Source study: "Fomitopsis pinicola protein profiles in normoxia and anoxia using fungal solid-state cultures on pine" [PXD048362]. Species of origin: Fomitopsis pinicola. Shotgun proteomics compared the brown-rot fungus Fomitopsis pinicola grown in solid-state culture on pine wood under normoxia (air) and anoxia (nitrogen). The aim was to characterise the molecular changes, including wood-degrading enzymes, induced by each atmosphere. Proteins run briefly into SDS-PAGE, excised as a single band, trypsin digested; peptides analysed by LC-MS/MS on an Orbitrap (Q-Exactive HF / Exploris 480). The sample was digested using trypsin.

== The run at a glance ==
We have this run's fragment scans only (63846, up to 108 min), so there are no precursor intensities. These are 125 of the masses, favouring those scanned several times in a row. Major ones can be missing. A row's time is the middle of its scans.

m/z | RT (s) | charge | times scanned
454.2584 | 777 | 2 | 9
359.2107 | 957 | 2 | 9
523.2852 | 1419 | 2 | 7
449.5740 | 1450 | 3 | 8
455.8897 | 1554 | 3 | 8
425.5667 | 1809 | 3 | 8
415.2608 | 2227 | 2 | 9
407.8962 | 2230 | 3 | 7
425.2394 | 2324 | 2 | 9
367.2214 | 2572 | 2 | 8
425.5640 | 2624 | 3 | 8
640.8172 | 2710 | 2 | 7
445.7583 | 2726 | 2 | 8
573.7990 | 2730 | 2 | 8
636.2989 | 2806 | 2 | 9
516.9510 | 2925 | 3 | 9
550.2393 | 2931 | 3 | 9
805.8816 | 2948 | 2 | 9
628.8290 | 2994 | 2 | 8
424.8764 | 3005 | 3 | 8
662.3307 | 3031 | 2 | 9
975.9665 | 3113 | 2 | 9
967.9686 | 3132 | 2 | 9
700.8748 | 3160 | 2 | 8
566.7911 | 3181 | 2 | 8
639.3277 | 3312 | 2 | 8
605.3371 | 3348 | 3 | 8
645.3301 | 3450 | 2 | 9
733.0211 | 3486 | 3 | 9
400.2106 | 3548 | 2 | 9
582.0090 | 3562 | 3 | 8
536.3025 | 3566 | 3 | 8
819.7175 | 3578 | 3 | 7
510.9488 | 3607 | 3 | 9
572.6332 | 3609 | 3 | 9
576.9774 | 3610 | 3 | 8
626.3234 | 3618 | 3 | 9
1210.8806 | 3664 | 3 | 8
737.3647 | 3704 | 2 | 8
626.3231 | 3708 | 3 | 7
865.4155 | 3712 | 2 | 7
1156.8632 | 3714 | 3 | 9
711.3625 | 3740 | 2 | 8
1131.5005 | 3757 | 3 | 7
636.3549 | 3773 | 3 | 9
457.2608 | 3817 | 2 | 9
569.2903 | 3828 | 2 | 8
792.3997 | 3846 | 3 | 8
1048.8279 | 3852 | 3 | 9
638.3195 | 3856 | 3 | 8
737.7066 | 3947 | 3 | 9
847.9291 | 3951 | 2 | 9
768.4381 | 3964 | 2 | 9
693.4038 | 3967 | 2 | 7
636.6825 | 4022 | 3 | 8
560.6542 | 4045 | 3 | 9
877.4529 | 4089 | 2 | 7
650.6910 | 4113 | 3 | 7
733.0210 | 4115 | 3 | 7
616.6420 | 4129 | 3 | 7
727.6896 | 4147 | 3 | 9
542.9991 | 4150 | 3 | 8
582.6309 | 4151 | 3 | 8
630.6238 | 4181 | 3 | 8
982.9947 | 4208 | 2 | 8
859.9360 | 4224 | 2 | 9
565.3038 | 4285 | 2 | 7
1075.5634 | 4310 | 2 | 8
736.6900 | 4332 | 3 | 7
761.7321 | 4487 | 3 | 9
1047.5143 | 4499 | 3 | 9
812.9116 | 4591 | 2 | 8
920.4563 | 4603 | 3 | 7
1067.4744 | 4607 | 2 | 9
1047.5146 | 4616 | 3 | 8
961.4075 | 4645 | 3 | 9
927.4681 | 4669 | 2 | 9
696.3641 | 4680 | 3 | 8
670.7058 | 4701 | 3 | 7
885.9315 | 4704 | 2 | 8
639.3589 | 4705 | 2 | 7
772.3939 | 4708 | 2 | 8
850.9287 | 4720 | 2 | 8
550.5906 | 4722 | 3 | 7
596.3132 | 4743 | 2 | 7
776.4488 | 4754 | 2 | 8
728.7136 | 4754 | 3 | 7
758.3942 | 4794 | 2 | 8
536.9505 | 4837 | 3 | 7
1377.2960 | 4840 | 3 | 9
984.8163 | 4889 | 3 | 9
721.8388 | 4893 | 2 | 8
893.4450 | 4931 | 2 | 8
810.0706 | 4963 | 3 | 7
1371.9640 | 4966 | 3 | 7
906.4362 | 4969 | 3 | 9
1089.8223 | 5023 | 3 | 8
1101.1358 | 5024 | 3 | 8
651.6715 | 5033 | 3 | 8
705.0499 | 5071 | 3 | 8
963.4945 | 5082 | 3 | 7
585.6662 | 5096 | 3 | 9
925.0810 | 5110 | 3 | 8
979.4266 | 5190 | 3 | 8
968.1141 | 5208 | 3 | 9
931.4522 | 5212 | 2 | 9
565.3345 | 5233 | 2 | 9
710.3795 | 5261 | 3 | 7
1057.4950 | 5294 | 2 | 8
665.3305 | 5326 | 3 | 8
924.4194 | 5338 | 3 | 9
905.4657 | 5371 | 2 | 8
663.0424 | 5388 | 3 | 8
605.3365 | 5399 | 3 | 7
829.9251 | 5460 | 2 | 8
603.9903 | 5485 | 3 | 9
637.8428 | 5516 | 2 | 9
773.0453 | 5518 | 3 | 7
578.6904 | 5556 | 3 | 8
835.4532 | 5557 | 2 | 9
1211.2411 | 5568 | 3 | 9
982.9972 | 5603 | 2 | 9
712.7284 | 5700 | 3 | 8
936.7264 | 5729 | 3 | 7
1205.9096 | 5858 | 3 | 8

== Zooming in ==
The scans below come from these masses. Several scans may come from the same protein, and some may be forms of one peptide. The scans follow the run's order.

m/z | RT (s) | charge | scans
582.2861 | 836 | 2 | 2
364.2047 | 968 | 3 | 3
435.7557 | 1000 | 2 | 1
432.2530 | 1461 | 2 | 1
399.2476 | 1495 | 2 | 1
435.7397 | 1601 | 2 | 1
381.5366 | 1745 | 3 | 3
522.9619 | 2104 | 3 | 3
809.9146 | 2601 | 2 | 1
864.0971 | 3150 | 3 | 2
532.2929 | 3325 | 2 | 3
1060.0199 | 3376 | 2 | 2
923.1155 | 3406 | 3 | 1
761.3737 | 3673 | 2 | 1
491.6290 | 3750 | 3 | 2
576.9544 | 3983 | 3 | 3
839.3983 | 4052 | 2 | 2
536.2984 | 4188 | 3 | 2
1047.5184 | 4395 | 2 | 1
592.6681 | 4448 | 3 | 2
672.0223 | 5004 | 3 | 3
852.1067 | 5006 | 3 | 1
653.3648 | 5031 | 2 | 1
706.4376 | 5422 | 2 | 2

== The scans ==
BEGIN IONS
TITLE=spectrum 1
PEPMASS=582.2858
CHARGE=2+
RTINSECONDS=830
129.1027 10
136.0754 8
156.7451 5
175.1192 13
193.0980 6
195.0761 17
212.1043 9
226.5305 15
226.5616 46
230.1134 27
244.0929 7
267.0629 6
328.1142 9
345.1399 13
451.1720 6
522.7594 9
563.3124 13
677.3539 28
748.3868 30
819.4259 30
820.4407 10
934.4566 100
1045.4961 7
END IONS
Peak labels: 175.12 (y1); 563.31 (y5); 677.35 (y6); 748.39 (y7); 819.43 (y8); 934.46 (y9); 230.11 (b2); 345.14 (b3); 1045.50 (y10-NH3); 522.76 (y10-H2O++); 212.10 (b2-H2O); 328.11 (b3-NH3); 244.09 (QD internal)
Best candidate: TQDAANSTSLR (near certain, 99%)
Source protein: Importin N-terminal domain-containing protein (FOMPIDRAFT_1139559, S8FW71, Fomitopsis schrenkii)

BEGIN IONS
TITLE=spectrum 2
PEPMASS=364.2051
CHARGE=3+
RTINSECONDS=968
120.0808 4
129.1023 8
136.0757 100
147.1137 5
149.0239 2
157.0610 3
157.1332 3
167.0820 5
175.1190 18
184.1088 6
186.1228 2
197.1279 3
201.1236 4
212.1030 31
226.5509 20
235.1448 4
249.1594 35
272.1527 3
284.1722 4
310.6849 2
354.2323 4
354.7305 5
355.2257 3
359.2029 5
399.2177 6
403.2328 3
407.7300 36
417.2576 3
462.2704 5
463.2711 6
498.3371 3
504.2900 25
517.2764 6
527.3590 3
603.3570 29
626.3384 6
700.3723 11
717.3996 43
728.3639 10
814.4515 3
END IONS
Peak labels: 175.12 (y1); 417.26 (y3); 504.29 (y4); 603.36 (y5); 717.40 (y6); 359.20 (y6++); 814.45 (y7); 407.73 (y7++); 700.37 (y6-NH3); 399.22 (y7-NH3++); 249.16 (a2); 184.11 (PN-CO internal); 212.10 (PN internal); 136.08 (imm. Y)
Best candidate: LYPNVSNKR (near certain, 99%)
Source protein: Aldo/keto reductase (DAEQUDRAFT_559443, A0A165M075, Daedalea quercina)

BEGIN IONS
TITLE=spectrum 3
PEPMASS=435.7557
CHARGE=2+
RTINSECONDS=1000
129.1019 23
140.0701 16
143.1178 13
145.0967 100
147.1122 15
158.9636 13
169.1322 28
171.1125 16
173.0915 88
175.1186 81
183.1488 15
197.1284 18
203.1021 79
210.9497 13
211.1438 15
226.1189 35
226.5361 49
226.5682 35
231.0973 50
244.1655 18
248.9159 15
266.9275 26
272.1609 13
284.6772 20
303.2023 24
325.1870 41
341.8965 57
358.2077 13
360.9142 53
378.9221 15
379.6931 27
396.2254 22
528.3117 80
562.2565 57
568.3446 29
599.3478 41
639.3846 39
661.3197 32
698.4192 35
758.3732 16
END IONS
Peak labels: 147.11 (y1); 303.20 (y3); 528.31 (y5); 599.35 (y6); 698.42 (y7); 173.09 (b2); 272.16 (b3); 129.10 (y1-H2O); 325.19 (b4-H2O); 145.10 (a2); 244.17 (a3); 396.23 (VAPQ internal)
Best candidate: TAVAPQVGK (near certain, 99%)
Source protein: Importin N-terminal domain-containing protein (FOMPIDRAFT_1139559, S8FW71, Fomitopsis schrenkii)

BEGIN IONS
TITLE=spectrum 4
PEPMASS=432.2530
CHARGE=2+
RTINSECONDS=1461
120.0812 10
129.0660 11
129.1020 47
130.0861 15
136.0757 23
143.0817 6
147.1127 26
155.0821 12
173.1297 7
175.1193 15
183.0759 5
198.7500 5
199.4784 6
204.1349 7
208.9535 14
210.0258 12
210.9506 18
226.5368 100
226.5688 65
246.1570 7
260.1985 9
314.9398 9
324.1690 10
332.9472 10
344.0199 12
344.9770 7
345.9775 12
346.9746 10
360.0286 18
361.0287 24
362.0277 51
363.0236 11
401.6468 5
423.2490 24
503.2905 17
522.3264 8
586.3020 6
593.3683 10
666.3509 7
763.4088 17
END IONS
Peak labels: 147.11 (y1); 260.20 (y2); 522.33 (y4); 593.37 (y5); 129.10 (y1-H2O); 130.09 (y1-NH3); 183.08 (b2-NH3); 324.17 (b4-H2O); 586.30 (b6-H2O); 423.25 (p-H2O++); 136.08 (imm. Y)
Best candidate: QAAAVYLK (likely, 80%)
Source protein: Importin N-terminal domain-containing protein (FOMPIDRAFT_1139559, S8FW71, Fomitopsis schrenkii), if the peptide is right

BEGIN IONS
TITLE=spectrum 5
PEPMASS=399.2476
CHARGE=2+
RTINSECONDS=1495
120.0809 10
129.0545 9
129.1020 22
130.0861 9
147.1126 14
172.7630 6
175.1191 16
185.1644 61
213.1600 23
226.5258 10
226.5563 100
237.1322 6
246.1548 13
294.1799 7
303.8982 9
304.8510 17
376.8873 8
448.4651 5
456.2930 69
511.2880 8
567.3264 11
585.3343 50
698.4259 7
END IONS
Peak labels: 175.12 (y1); 246.15 (y2); 456.29 (y4); 585.33 (y5); 698.43 (y6); 213.16 (b2); 567.33 (y5-H2O); 185.16 (a2)
Best candidate: VIEPIAR (near certain, 99%)
Source protein: Methionine aminopeptidase (FOMPIDRAFT_1026862, S8ESV3, Fomitopsis schrenkii)

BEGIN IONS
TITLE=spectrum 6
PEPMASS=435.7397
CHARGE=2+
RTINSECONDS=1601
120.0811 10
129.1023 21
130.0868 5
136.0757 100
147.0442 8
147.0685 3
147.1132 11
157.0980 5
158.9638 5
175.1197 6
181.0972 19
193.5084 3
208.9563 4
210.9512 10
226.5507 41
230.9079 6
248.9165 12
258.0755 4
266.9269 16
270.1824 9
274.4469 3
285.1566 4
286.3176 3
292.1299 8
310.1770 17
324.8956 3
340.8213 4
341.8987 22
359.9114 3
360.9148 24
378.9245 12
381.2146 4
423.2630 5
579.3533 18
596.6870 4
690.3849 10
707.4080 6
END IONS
Peak labels: 147.11 (y1); 310.18 (y2); 423.26 (y3); 579.35 (y5); 707.41 (y6); 292.13 (b2); 129.10 (y1-H2O); 130.09 (y1-NH3); 690.38 (y6-NH3); 157.10 (GV internal); 270.18 (GVL internal); 285.16 (QGV internal); 136.08 (imm. Y)
Best candidate: YQGVLYK (near certain, 99%)
Source protein: Chitin-binding type-3 domain-containing protein (FOMPIDRAFT_159093, S8EQV6, Fomitopsis schrenkii)

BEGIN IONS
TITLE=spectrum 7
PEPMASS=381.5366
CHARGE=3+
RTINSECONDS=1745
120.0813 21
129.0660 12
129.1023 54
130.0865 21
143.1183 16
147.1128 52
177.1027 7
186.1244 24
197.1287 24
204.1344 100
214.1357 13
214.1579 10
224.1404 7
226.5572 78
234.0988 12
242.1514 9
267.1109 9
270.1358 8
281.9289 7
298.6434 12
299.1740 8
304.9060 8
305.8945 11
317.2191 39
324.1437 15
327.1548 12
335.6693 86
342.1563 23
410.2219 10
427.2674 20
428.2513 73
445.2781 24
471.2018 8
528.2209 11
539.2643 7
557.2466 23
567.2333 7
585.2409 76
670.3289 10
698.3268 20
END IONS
Peak labels: 147.11 (y1); 204.13 (y2); 317.22 (y3); 445.28 (y4); 342.16 (b3); 471.20 (b4); 528.22 (b5); 585.24 (b6); 698.33 (b7); 129.10 (y1-H2O); 130.09 (y1-NH3); 186.12 (y2-H2O); 427.27 (y4-H2O); 428.25 (y4-NH3); 324.14 (b3-H2O); 567.23 (b6-H2O); 177.10 (a2); 557.25 (a6); 670.33 (a7); 242.15 (IQ internal); 267.11 (HE internal); 299.17 (GIQ internal); 120.08 (imm. F)
Best candidate: GFHEGGIQIGK (near certain, 99%)
Source protein: Chitin-binding type-3 domain-containing protein (FOMPIDRAFT_159093, S8EQV6, Fomitopsis schrenkii)

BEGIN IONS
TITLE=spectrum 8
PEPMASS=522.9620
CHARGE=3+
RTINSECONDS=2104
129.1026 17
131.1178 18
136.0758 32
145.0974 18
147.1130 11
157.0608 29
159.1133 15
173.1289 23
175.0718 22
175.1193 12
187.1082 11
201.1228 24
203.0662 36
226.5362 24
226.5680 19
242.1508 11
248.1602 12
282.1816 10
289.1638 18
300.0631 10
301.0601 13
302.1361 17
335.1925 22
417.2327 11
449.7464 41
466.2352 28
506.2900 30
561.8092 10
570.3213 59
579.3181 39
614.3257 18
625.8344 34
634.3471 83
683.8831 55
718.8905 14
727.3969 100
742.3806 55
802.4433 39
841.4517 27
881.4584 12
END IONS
Peak labels: 175.12 (y1); 289.16 (y3); 614.33 (y6); 841.45 (y8); 449.75 (y9++); 506.29 (y10++); 570.32 (y11++); 634.35 (y12++); 683.88 (y13++); 727.40 (y14++); 201.12 (b2); 881.46 (y9-NH3); 561.81 (y11-NH3++); 625.83 (y12-NH3++); 718.89 (y14-NH3++); 282.18 (b3-H2O); 173.13 (a2); 159.11 (SV-CO internal); 187.11 (SV internal); 242.15 (QL internal)
Best candidate: LSVQQLGARPVEGGR (near certain, 99%)
Source protein: Chitin-binding type-3 domain-containing protein (FOMPIDRAFT_159093, S8EQV6, Fomitopsis schrenkii)
Probably mixed in: SDVYIMSTK/2 at m/z 522.26, with 147.11 (y1); 203.07 (b2); 248.16 (y2); 302.14 (b3); 335.19 (y3); 466.24 (y4); 579.32 (y5); 742.38 (y6)

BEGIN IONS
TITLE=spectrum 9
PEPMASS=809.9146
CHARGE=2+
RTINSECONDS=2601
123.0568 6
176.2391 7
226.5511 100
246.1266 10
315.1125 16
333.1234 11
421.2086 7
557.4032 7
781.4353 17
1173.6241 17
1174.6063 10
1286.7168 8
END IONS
Peak labels: 1173.62 (y12); 1286.72 (y13); 333.12 (b3); 315.11 (b3-H2O)
Best candidate: ATC(+57.02)IGANNGTAQSLLK (toss-up, 60%)
Source protein: Proteasome subunit alpha type (FOMPIDRAFT_1021822, S8EHG6, Fomitopsis schrenkii), if the peptide is right

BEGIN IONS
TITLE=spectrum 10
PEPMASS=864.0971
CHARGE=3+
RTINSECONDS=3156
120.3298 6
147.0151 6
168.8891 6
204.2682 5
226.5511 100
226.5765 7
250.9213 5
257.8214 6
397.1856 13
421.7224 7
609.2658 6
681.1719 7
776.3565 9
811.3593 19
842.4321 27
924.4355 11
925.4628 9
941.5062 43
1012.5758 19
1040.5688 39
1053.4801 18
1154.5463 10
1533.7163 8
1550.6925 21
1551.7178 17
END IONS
Peak labels: 811.36 (y6); 924.44 (y7); 1053.48 (y8); 1154.55 (y9); 1550.69 (y13); 842.43 (b8); 421.72 (b8++); 941.51 (b9); 1040.57 (b10); 1012.58 (a10)
Best candidate: VSERLDAAVVPANNTEITENEYR (very likely, 90%)
Source protein: Chitin-binding type-3 domain-containing protein (FOMPIDRAFT_159093, S8EQV6, Fomitopsis schrenkii)

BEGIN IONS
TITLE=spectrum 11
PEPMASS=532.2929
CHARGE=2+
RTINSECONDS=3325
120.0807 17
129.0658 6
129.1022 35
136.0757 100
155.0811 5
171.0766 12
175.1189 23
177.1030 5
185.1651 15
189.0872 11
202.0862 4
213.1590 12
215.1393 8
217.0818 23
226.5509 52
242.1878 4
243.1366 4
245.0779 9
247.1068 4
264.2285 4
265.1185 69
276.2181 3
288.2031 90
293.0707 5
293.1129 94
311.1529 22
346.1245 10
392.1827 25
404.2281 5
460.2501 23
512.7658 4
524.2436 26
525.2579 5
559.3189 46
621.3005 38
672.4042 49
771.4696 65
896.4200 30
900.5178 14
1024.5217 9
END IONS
Peak labels: 175.12 (y1); 288.20 (y2); 460.25 (y4); 559.32 (y5); 672.40 (y6); 771.47 (y7); 900.52 (y8); 293.11 (b2); 392.18 (b3); 265.12 (a2); 185.17 (VL-CO internal); 213.16 (VL internal); 136.08 (imm. Y)
Best candidate: YEVLVGDIR (near certain, 99%)
Source protein: Chitin-binding type-3 domain-containing protein (FOMPIDRAFT_159093, S8EQV6, Fomitopsis schrenkii)
Probably mixed in: TDEILKGFAPGYER/3 at m/z 532.61, with 217.08 (b2); 346.12 (b3); 524.24 (y4); 621.30 (y5); 896.42 (y8); 1024.52 (y9)

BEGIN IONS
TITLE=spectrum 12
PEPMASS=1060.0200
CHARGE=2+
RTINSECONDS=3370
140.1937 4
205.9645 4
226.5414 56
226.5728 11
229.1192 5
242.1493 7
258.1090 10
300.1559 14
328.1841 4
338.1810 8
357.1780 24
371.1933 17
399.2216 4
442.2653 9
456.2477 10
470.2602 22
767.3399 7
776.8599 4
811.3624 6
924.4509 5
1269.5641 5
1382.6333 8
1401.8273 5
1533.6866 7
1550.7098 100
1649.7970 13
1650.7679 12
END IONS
Against scan 10, this peptide measures about 471.24 Da lighter. Shared peaks include scan 10's y6, y7 and y13. Shifted by that mass: scan 10's b8 to 371.19 (b4 here), b9 to 470.26 (b5 here).
Peak labels: 338.18 (y2); 811.36 (y6); 924.45 (y7); 1382.63 (y11); 1550.71 (y13); 1649.80 (y14); 229.12 (b2); 300.16 (b3); 371.19 (b4); 470.26 (b5); 1533.69 (y13-NH3); 767.34 (y13-NH3++); 442.27 (a5); 242.15 (AAV internal); 258.11 (DAA internal); 357.18 (DAAV internal)
Best candidate: LDAAVVPANNTEITENEYR (near certain, 99%)
Source protein: Chitin-binding type-3 domain-containing protein (FOMPIDRAFT_159093, S8EQV6, Fomitopsis schrenkii)

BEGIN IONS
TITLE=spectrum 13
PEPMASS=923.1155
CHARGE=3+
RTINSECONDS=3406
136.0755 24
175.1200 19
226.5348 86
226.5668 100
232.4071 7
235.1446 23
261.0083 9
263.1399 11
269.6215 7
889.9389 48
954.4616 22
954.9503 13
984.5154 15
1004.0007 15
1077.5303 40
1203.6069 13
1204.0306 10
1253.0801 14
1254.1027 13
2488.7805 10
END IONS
Peak labels: 175.12 (y1); 984.52 (y9); 889.94 (y16++); 954.46 (y17++); 1004.00 (y18++); 1077.53 (y19++); 1253.08 (y22++); 263.14 (b2); 235.14 (a2); 136.08 (imm. Y)
Best candidate: VYTSYFVEPSNQRPDQTPIAPSDR (very likely, 90%)
Source protein: Importin N-terminal domain-containing protein (FOMPIDRAFT_1139559, S8FW71, Fomitopsis schrenkii)

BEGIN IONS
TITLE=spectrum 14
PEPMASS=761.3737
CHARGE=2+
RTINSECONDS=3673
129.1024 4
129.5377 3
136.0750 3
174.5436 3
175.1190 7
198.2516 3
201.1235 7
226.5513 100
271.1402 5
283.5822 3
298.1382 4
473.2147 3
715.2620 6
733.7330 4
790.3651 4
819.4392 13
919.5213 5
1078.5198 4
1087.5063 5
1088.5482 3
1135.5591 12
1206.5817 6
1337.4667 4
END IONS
Peak labels: 175.12 (y1); 819.44 (y7); 1135.56 (y10); 298.14 (b3-H2O); 201.12 (a2)
Best candidate: EVSAGC(+57.02)VATLEMVR (very likely, 90%)
Source protein: Importin N-terminal domain-containing protein (FOMPIDRAFT_1139559, S8FW71, Fomitopsis schrenkii)

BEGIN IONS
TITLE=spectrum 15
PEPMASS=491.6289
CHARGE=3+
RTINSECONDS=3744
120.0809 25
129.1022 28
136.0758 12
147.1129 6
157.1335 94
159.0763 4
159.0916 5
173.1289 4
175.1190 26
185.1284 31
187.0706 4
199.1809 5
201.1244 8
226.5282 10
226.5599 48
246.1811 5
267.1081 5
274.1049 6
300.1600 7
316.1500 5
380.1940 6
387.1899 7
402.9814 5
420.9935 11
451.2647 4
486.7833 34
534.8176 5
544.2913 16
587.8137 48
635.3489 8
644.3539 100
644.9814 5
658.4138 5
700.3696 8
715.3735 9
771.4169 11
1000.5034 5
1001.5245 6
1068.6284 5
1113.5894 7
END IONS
Peak labels: 147.11 (y1); 246.18 (y2); 658.41 (y6); 1068.63 (y10); 534.82 (y10++); 1001.52 (b9); 129.10 (y1-H2O); 136.08 (imm. Y)
Best candidate: IYKPAEIDALLVK (very likely, 90%)
Source protein: Proteasome subunit alpha type (FOMPIDRAFT_1021822, S8EHG6, Fomitopsis schrenkii)

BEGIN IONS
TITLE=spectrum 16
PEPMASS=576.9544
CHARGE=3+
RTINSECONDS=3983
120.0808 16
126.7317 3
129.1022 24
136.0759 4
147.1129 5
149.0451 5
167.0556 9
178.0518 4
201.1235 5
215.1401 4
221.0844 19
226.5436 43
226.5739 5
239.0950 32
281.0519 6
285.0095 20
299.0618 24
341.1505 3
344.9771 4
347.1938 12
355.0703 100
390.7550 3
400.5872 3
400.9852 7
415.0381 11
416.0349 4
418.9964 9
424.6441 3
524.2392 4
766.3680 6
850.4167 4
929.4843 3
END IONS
Peak labels: none
Best candidate: unknown

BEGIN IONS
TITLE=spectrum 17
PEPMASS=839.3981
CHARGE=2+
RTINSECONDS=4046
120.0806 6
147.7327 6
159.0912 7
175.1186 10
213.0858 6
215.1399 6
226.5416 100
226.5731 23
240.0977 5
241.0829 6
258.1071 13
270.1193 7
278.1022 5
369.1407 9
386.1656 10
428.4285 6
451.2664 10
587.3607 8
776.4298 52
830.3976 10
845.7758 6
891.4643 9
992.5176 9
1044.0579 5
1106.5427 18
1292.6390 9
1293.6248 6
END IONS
Peak labels: 175.12 (y1); 451.27 (y3); 776.43 (y6); 891.46 (y7); 992.52 (y8); 1106.54 (y9); 1292.64 (y10); 258.11 (b2); 386.17 (b3); 240.10 (b2-H2O); 241.08 (b2-NH3); 369.14 (b3-NH3); 830.40 (p-H2O++); 213.09 (DP internal); 159.09 (imm. W)
Best candidate: QEQWNTDPVEYIR (near certain, 99%)
Source protein: Importin N-terminal domain-containing protein (FOMPIDRAFT_1139559, S8FW71, Fomitopsis schrenkii)

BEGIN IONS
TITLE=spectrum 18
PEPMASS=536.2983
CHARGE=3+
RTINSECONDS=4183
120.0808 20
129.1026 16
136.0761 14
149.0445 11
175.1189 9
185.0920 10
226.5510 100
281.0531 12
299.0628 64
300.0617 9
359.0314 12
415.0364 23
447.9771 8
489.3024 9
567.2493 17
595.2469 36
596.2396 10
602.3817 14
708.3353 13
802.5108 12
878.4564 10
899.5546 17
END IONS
Peak labels: 489.30 (y5); 602.38 (y6); 802.51 (y8); 899.55 (y9); 595.25 (b6); 708.34 (b7); 129.10 (y1-H2O); 567.25 (a6)
Best candidate: GHVDDALPSIIATAVK (very likely, 90%)
Source protein: Importin N-terminal domain-containing protein (FOMPIDRAFT_1139559, S8FW71, Fomitopsis schrenkii)

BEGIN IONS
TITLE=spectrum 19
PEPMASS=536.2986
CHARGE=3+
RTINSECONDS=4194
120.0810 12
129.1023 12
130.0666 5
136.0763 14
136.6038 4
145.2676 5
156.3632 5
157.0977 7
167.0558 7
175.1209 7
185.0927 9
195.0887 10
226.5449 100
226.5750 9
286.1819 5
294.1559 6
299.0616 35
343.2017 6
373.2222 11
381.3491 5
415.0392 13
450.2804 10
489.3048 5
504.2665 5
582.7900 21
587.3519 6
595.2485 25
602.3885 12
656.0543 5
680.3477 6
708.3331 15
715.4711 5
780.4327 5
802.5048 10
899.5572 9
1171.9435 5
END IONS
Same precursor as scan 18 and at about the same time. Shared peaks include scan 18's b6, b7, y5, y6, y8 and y9.
Peak labels: 489.30 (y5); 602.39 (y6); 715.47 (y7); 802.50 (y8); 899.56 (y9); 450.28 (y9++); 195.09 (b2); 294.16 (b3); 595.25 (b6); 708.33 (b7); 129.10 (y1-H2O)
Best candidate: GHVDDALPSIIATAVK (near certain, 99%)
Source protein: Importin N-terminal domain-containing protein (FOMPIDRAFT_1139559, S8FW71, Fomitopsis schrenkii)

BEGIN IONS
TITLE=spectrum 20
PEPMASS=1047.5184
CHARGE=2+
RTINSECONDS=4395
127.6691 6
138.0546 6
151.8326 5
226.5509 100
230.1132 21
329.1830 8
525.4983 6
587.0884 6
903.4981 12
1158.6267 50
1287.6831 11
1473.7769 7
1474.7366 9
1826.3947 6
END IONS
Peak labels: 903.50 (y9); 1158.63 (y12); 1287.68 (y13); 1473.78 (y14); 230.11 (b2); 329.18 (b3)
Best candidate: TQVYEWEPGTPYGAGAIVR (very likely, 90%)
Source protein: Chitin-binding type-3 domain-containing protein (FOMPIDRAFT_159093, S8EQV6, Fomitopsis schrenkii)

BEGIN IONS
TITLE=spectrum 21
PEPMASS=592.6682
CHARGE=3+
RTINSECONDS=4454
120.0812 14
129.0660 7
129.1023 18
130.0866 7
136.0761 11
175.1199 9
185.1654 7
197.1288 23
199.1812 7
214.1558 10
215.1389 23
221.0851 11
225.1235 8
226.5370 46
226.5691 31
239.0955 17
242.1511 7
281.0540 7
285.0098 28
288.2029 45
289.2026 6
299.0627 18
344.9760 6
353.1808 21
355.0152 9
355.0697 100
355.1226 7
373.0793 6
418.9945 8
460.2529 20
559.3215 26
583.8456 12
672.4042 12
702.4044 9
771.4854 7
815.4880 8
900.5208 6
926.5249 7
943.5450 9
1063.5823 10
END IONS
Against scan 11, this peptide measures about 712.41 Da heavier. Recurring here: scan 11's y1, y2, y4, y5, y6, y7 and y8.
Peak labels: 175.12 (y1); 288.20 (y2); 460.25 (y4); 559.32 (y5); 672.40 (y6); 771.49 (y7); 900.52 (y8); 1063.58 (y9); 225.12 (b2-H2O); 353.18 (b3-H2O); 215.14 (a2); 136.08 (imm. Y)
Best candidate: EIQLTKYEVLVGDIR (near certain, 99%)
Source protein: Chitin-binding type-3 domain-containing protein (FOMPIDRAFT_159093, S8EQV6, Fomitopsis schrenkii)

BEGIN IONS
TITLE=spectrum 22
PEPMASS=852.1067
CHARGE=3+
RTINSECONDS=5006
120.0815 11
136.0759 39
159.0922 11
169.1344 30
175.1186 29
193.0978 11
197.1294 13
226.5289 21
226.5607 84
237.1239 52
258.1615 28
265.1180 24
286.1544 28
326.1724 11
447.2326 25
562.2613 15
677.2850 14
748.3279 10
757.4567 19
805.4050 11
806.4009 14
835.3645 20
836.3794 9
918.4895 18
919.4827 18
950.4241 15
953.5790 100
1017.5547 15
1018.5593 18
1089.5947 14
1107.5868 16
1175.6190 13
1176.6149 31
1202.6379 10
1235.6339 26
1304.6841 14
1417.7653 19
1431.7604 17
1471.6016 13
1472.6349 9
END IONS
Peak labels: 175.12 (y1); 757.46 (y6); 953.58 (y8); 286.15 (y2-NH3); 1471.60 (b13-NH3); 326.17 (DIP internal); 120.08 (imm. F); 136.08 (imm. Y)
Best candidate: QAAQGHLFNYNEDIPVELLVQR (toss-up, 60%)
Source protein: Proteasome subunit alpha type (FOMPIDRAFT_1021822, S8EHG6, Fomitopsis schrenkii), if the peptide is right

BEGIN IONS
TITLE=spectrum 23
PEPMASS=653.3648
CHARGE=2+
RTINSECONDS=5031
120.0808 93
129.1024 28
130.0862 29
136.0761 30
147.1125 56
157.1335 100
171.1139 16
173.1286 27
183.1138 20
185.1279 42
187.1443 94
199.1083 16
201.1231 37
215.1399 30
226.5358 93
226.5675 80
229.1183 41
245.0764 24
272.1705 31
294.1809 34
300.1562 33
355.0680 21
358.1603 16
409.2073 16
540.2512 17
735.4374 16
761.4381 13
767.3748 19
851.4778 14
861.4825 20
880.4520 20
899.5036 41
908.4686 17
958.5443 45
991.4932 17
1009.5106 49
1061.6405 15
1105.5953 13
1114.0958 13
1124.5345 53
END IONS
Peak labels: 272.17 (y2); 861.48 (y7); 958.54 (y8); 1105.60 (y9); 201.12 (b2); 183.11 (b2-H2O); 173.13 (a2); 120.08 (imm. F)
Best candidate: VTFPTFVLEPR (very likely, 90%)
Source protein: Oxysterol-binding protein (FOMPIDRAFT_1024777, S8DZT2, Fomitopsis schrenkii)

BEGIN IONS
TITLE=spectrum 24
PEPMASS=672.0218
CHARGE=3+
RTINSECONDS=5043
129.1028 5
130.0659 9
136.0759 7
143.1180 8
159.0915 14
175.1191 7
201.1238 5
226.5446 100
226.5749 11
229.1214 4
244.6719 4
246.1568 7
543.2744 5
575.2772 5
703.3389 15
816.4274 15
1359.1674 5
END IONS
Peak labels: 175.12 (y1); 246.16 (y2); 575.28 (y5); 703.34 (y6); 816.43 (y7); 159.09 (imm. W)
Best candidate: KALTWGLQNWLQEAEAR (very likely, 90%)
Source protein: Chitin-binding type-3 domain-containing protein (FOMPIDRAFT_159093, S8EQV6, Fomitopsis schrenkii)

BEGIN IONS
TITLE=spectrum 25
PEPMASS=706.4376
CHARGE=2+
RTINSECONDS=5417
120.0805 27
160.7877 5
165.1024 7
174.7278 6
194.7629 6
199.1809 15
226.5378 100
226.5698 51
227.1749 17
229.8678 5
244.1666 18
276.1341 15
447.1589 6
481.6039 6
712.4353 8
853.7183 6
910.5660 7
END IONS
Peak labels: 244.17 (y2); 712.44 (y6); 910.57 (y8); 227.17 (b2); 199.18 (a2); 120.08 (imm. F)
Best candidate: LLFQVVNLQIPK (very likely, 90%)
Source protein: Importin N-terminal domain-containing protein (FOMPIDRAFT_1139559, S8FW71, Fomitopsis schrenkii)

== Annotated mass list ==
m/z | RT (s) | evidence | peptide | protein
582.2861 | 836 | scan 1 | TQDAANSTSLR | Importin N-terminal domain-containing protein (S8FW71)
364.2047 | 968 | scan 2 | LYPNVSNKR | Aldo/keto reductase (A0A165M075)
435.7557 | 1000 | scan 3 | TAVAPQVGK | Importin N-terminal domain-containing protein (S8FW71)
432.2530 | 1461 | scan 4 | QAAAVYLK (uncertain) | Importin N-terminal domain-containing protein (S8FW71), if the peptide is right
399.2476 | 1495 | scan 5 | VIEPIAR | Methionine aminopeptidase (S8ESV3)
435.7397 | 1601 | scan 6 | YQGVLYK | Chitin-binding type-3 domain-containing protein (S8EQV6)
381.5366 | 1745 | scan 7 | GFHEGGIQIGK | Chitin-binding type-3 domain-containing protein (S8EQV6)
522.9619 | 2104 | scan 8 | LSVQQLGARPVEGGR | Chitin-binding type-3 domain-containing protein (S8EQV6)
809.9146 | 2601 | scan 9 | ATC(+57.02)IGANNGTAQSLLK (uncertain) | Proteasome subunit alpha type (S8EHG6), if the peptide is right
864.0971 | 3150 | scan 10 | VSERLDAAVVPANNTEITENEYR | Chitin-binding type-3 domain-containing protein (S8EQV6)
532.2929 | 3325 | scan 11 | YEVLVGDIR | Chitin-binding type-3 domain-containing protein (S8EQV6)
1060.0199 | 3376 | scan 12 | LDAAVVPANNTEITENEYR | Chitin-binding type-3 domain-containing protein (S8EQV6)
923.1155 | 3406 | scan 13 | VYTSYFVEPSNQRPDQTPIAPSDR | Importin N-terminal domain-containing protein (S8FW71)
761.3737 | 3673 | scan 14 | EVSAGC(+57.02)VATLEMVR | Importin N-terminal domain-containing protein (S8FW71)
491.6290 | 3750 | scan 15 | IYKPAEIDALLVK | Proteasome subunit alpha type (S8EHG6)
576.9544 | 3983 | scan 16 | unlabelled | -
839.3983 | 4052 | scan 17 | QEQWNTDPVEYIR | Importin N-terminal domain-containing protein (S8FW71)
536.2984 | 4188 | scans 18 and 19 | GHVDDALPSIIATAVK | Importin N-terminal domain-containing protein (S8FW71)
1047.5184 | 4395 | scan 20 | TQVYEWEPGTPYGAGAIVR | Chitin-binding type-3 domain-containing protein (S8EQV6)
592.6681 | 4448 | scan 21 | EIQLTKYEVLVGDIR | Chitin-binding type-3 domain-containing protein (S8EQV6)
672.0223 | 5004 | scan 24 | KALTWGLQNWLQEAEAR | Chitin-binding type-3 domain-containing protein (S8EQV6)
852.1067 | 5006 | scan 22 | QAAQGHLFNYNEDIPVELLVQR (uncertain) | Proteasome subunit alpha type (S8EHG6), if the peptide is right
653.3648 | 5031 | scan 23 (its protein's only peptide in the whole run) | VTFPTFVLEPR | Oxysterol-binding protein (S8DZT2) (rests on one peptide)
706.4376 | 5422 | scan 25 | LLFQVVNLQIPK | Importin N-terminal domain-containing protein (S8FW71)

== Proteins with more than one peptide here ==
- Scans 1, 3, 13, 14, 17, 18, 19 and 25: 7 peptides of Importin N-terminal domain-containing protein (FOMPIDRAFT_1139559, S8FW71, Fomitopsis schrenkii). These scans cover residues 66-89, 146-159, 235-246, 374-386, 543-551 and 780-806 of its 1042 residues. Scan 4 may belong here too.
- Scans 6, 7, 8, 10, 11, 12, 20, 21 and 24: 9 peptides of Chitin-binding type-3 domain-containing protein (FOMPIDRAFT_159093, S8EQV6, Fomitopsis schrenkii). These scans cover residues 2-27, 164-180, 223-233, 250-264, 275-289 and 312-334 of its 339 residues.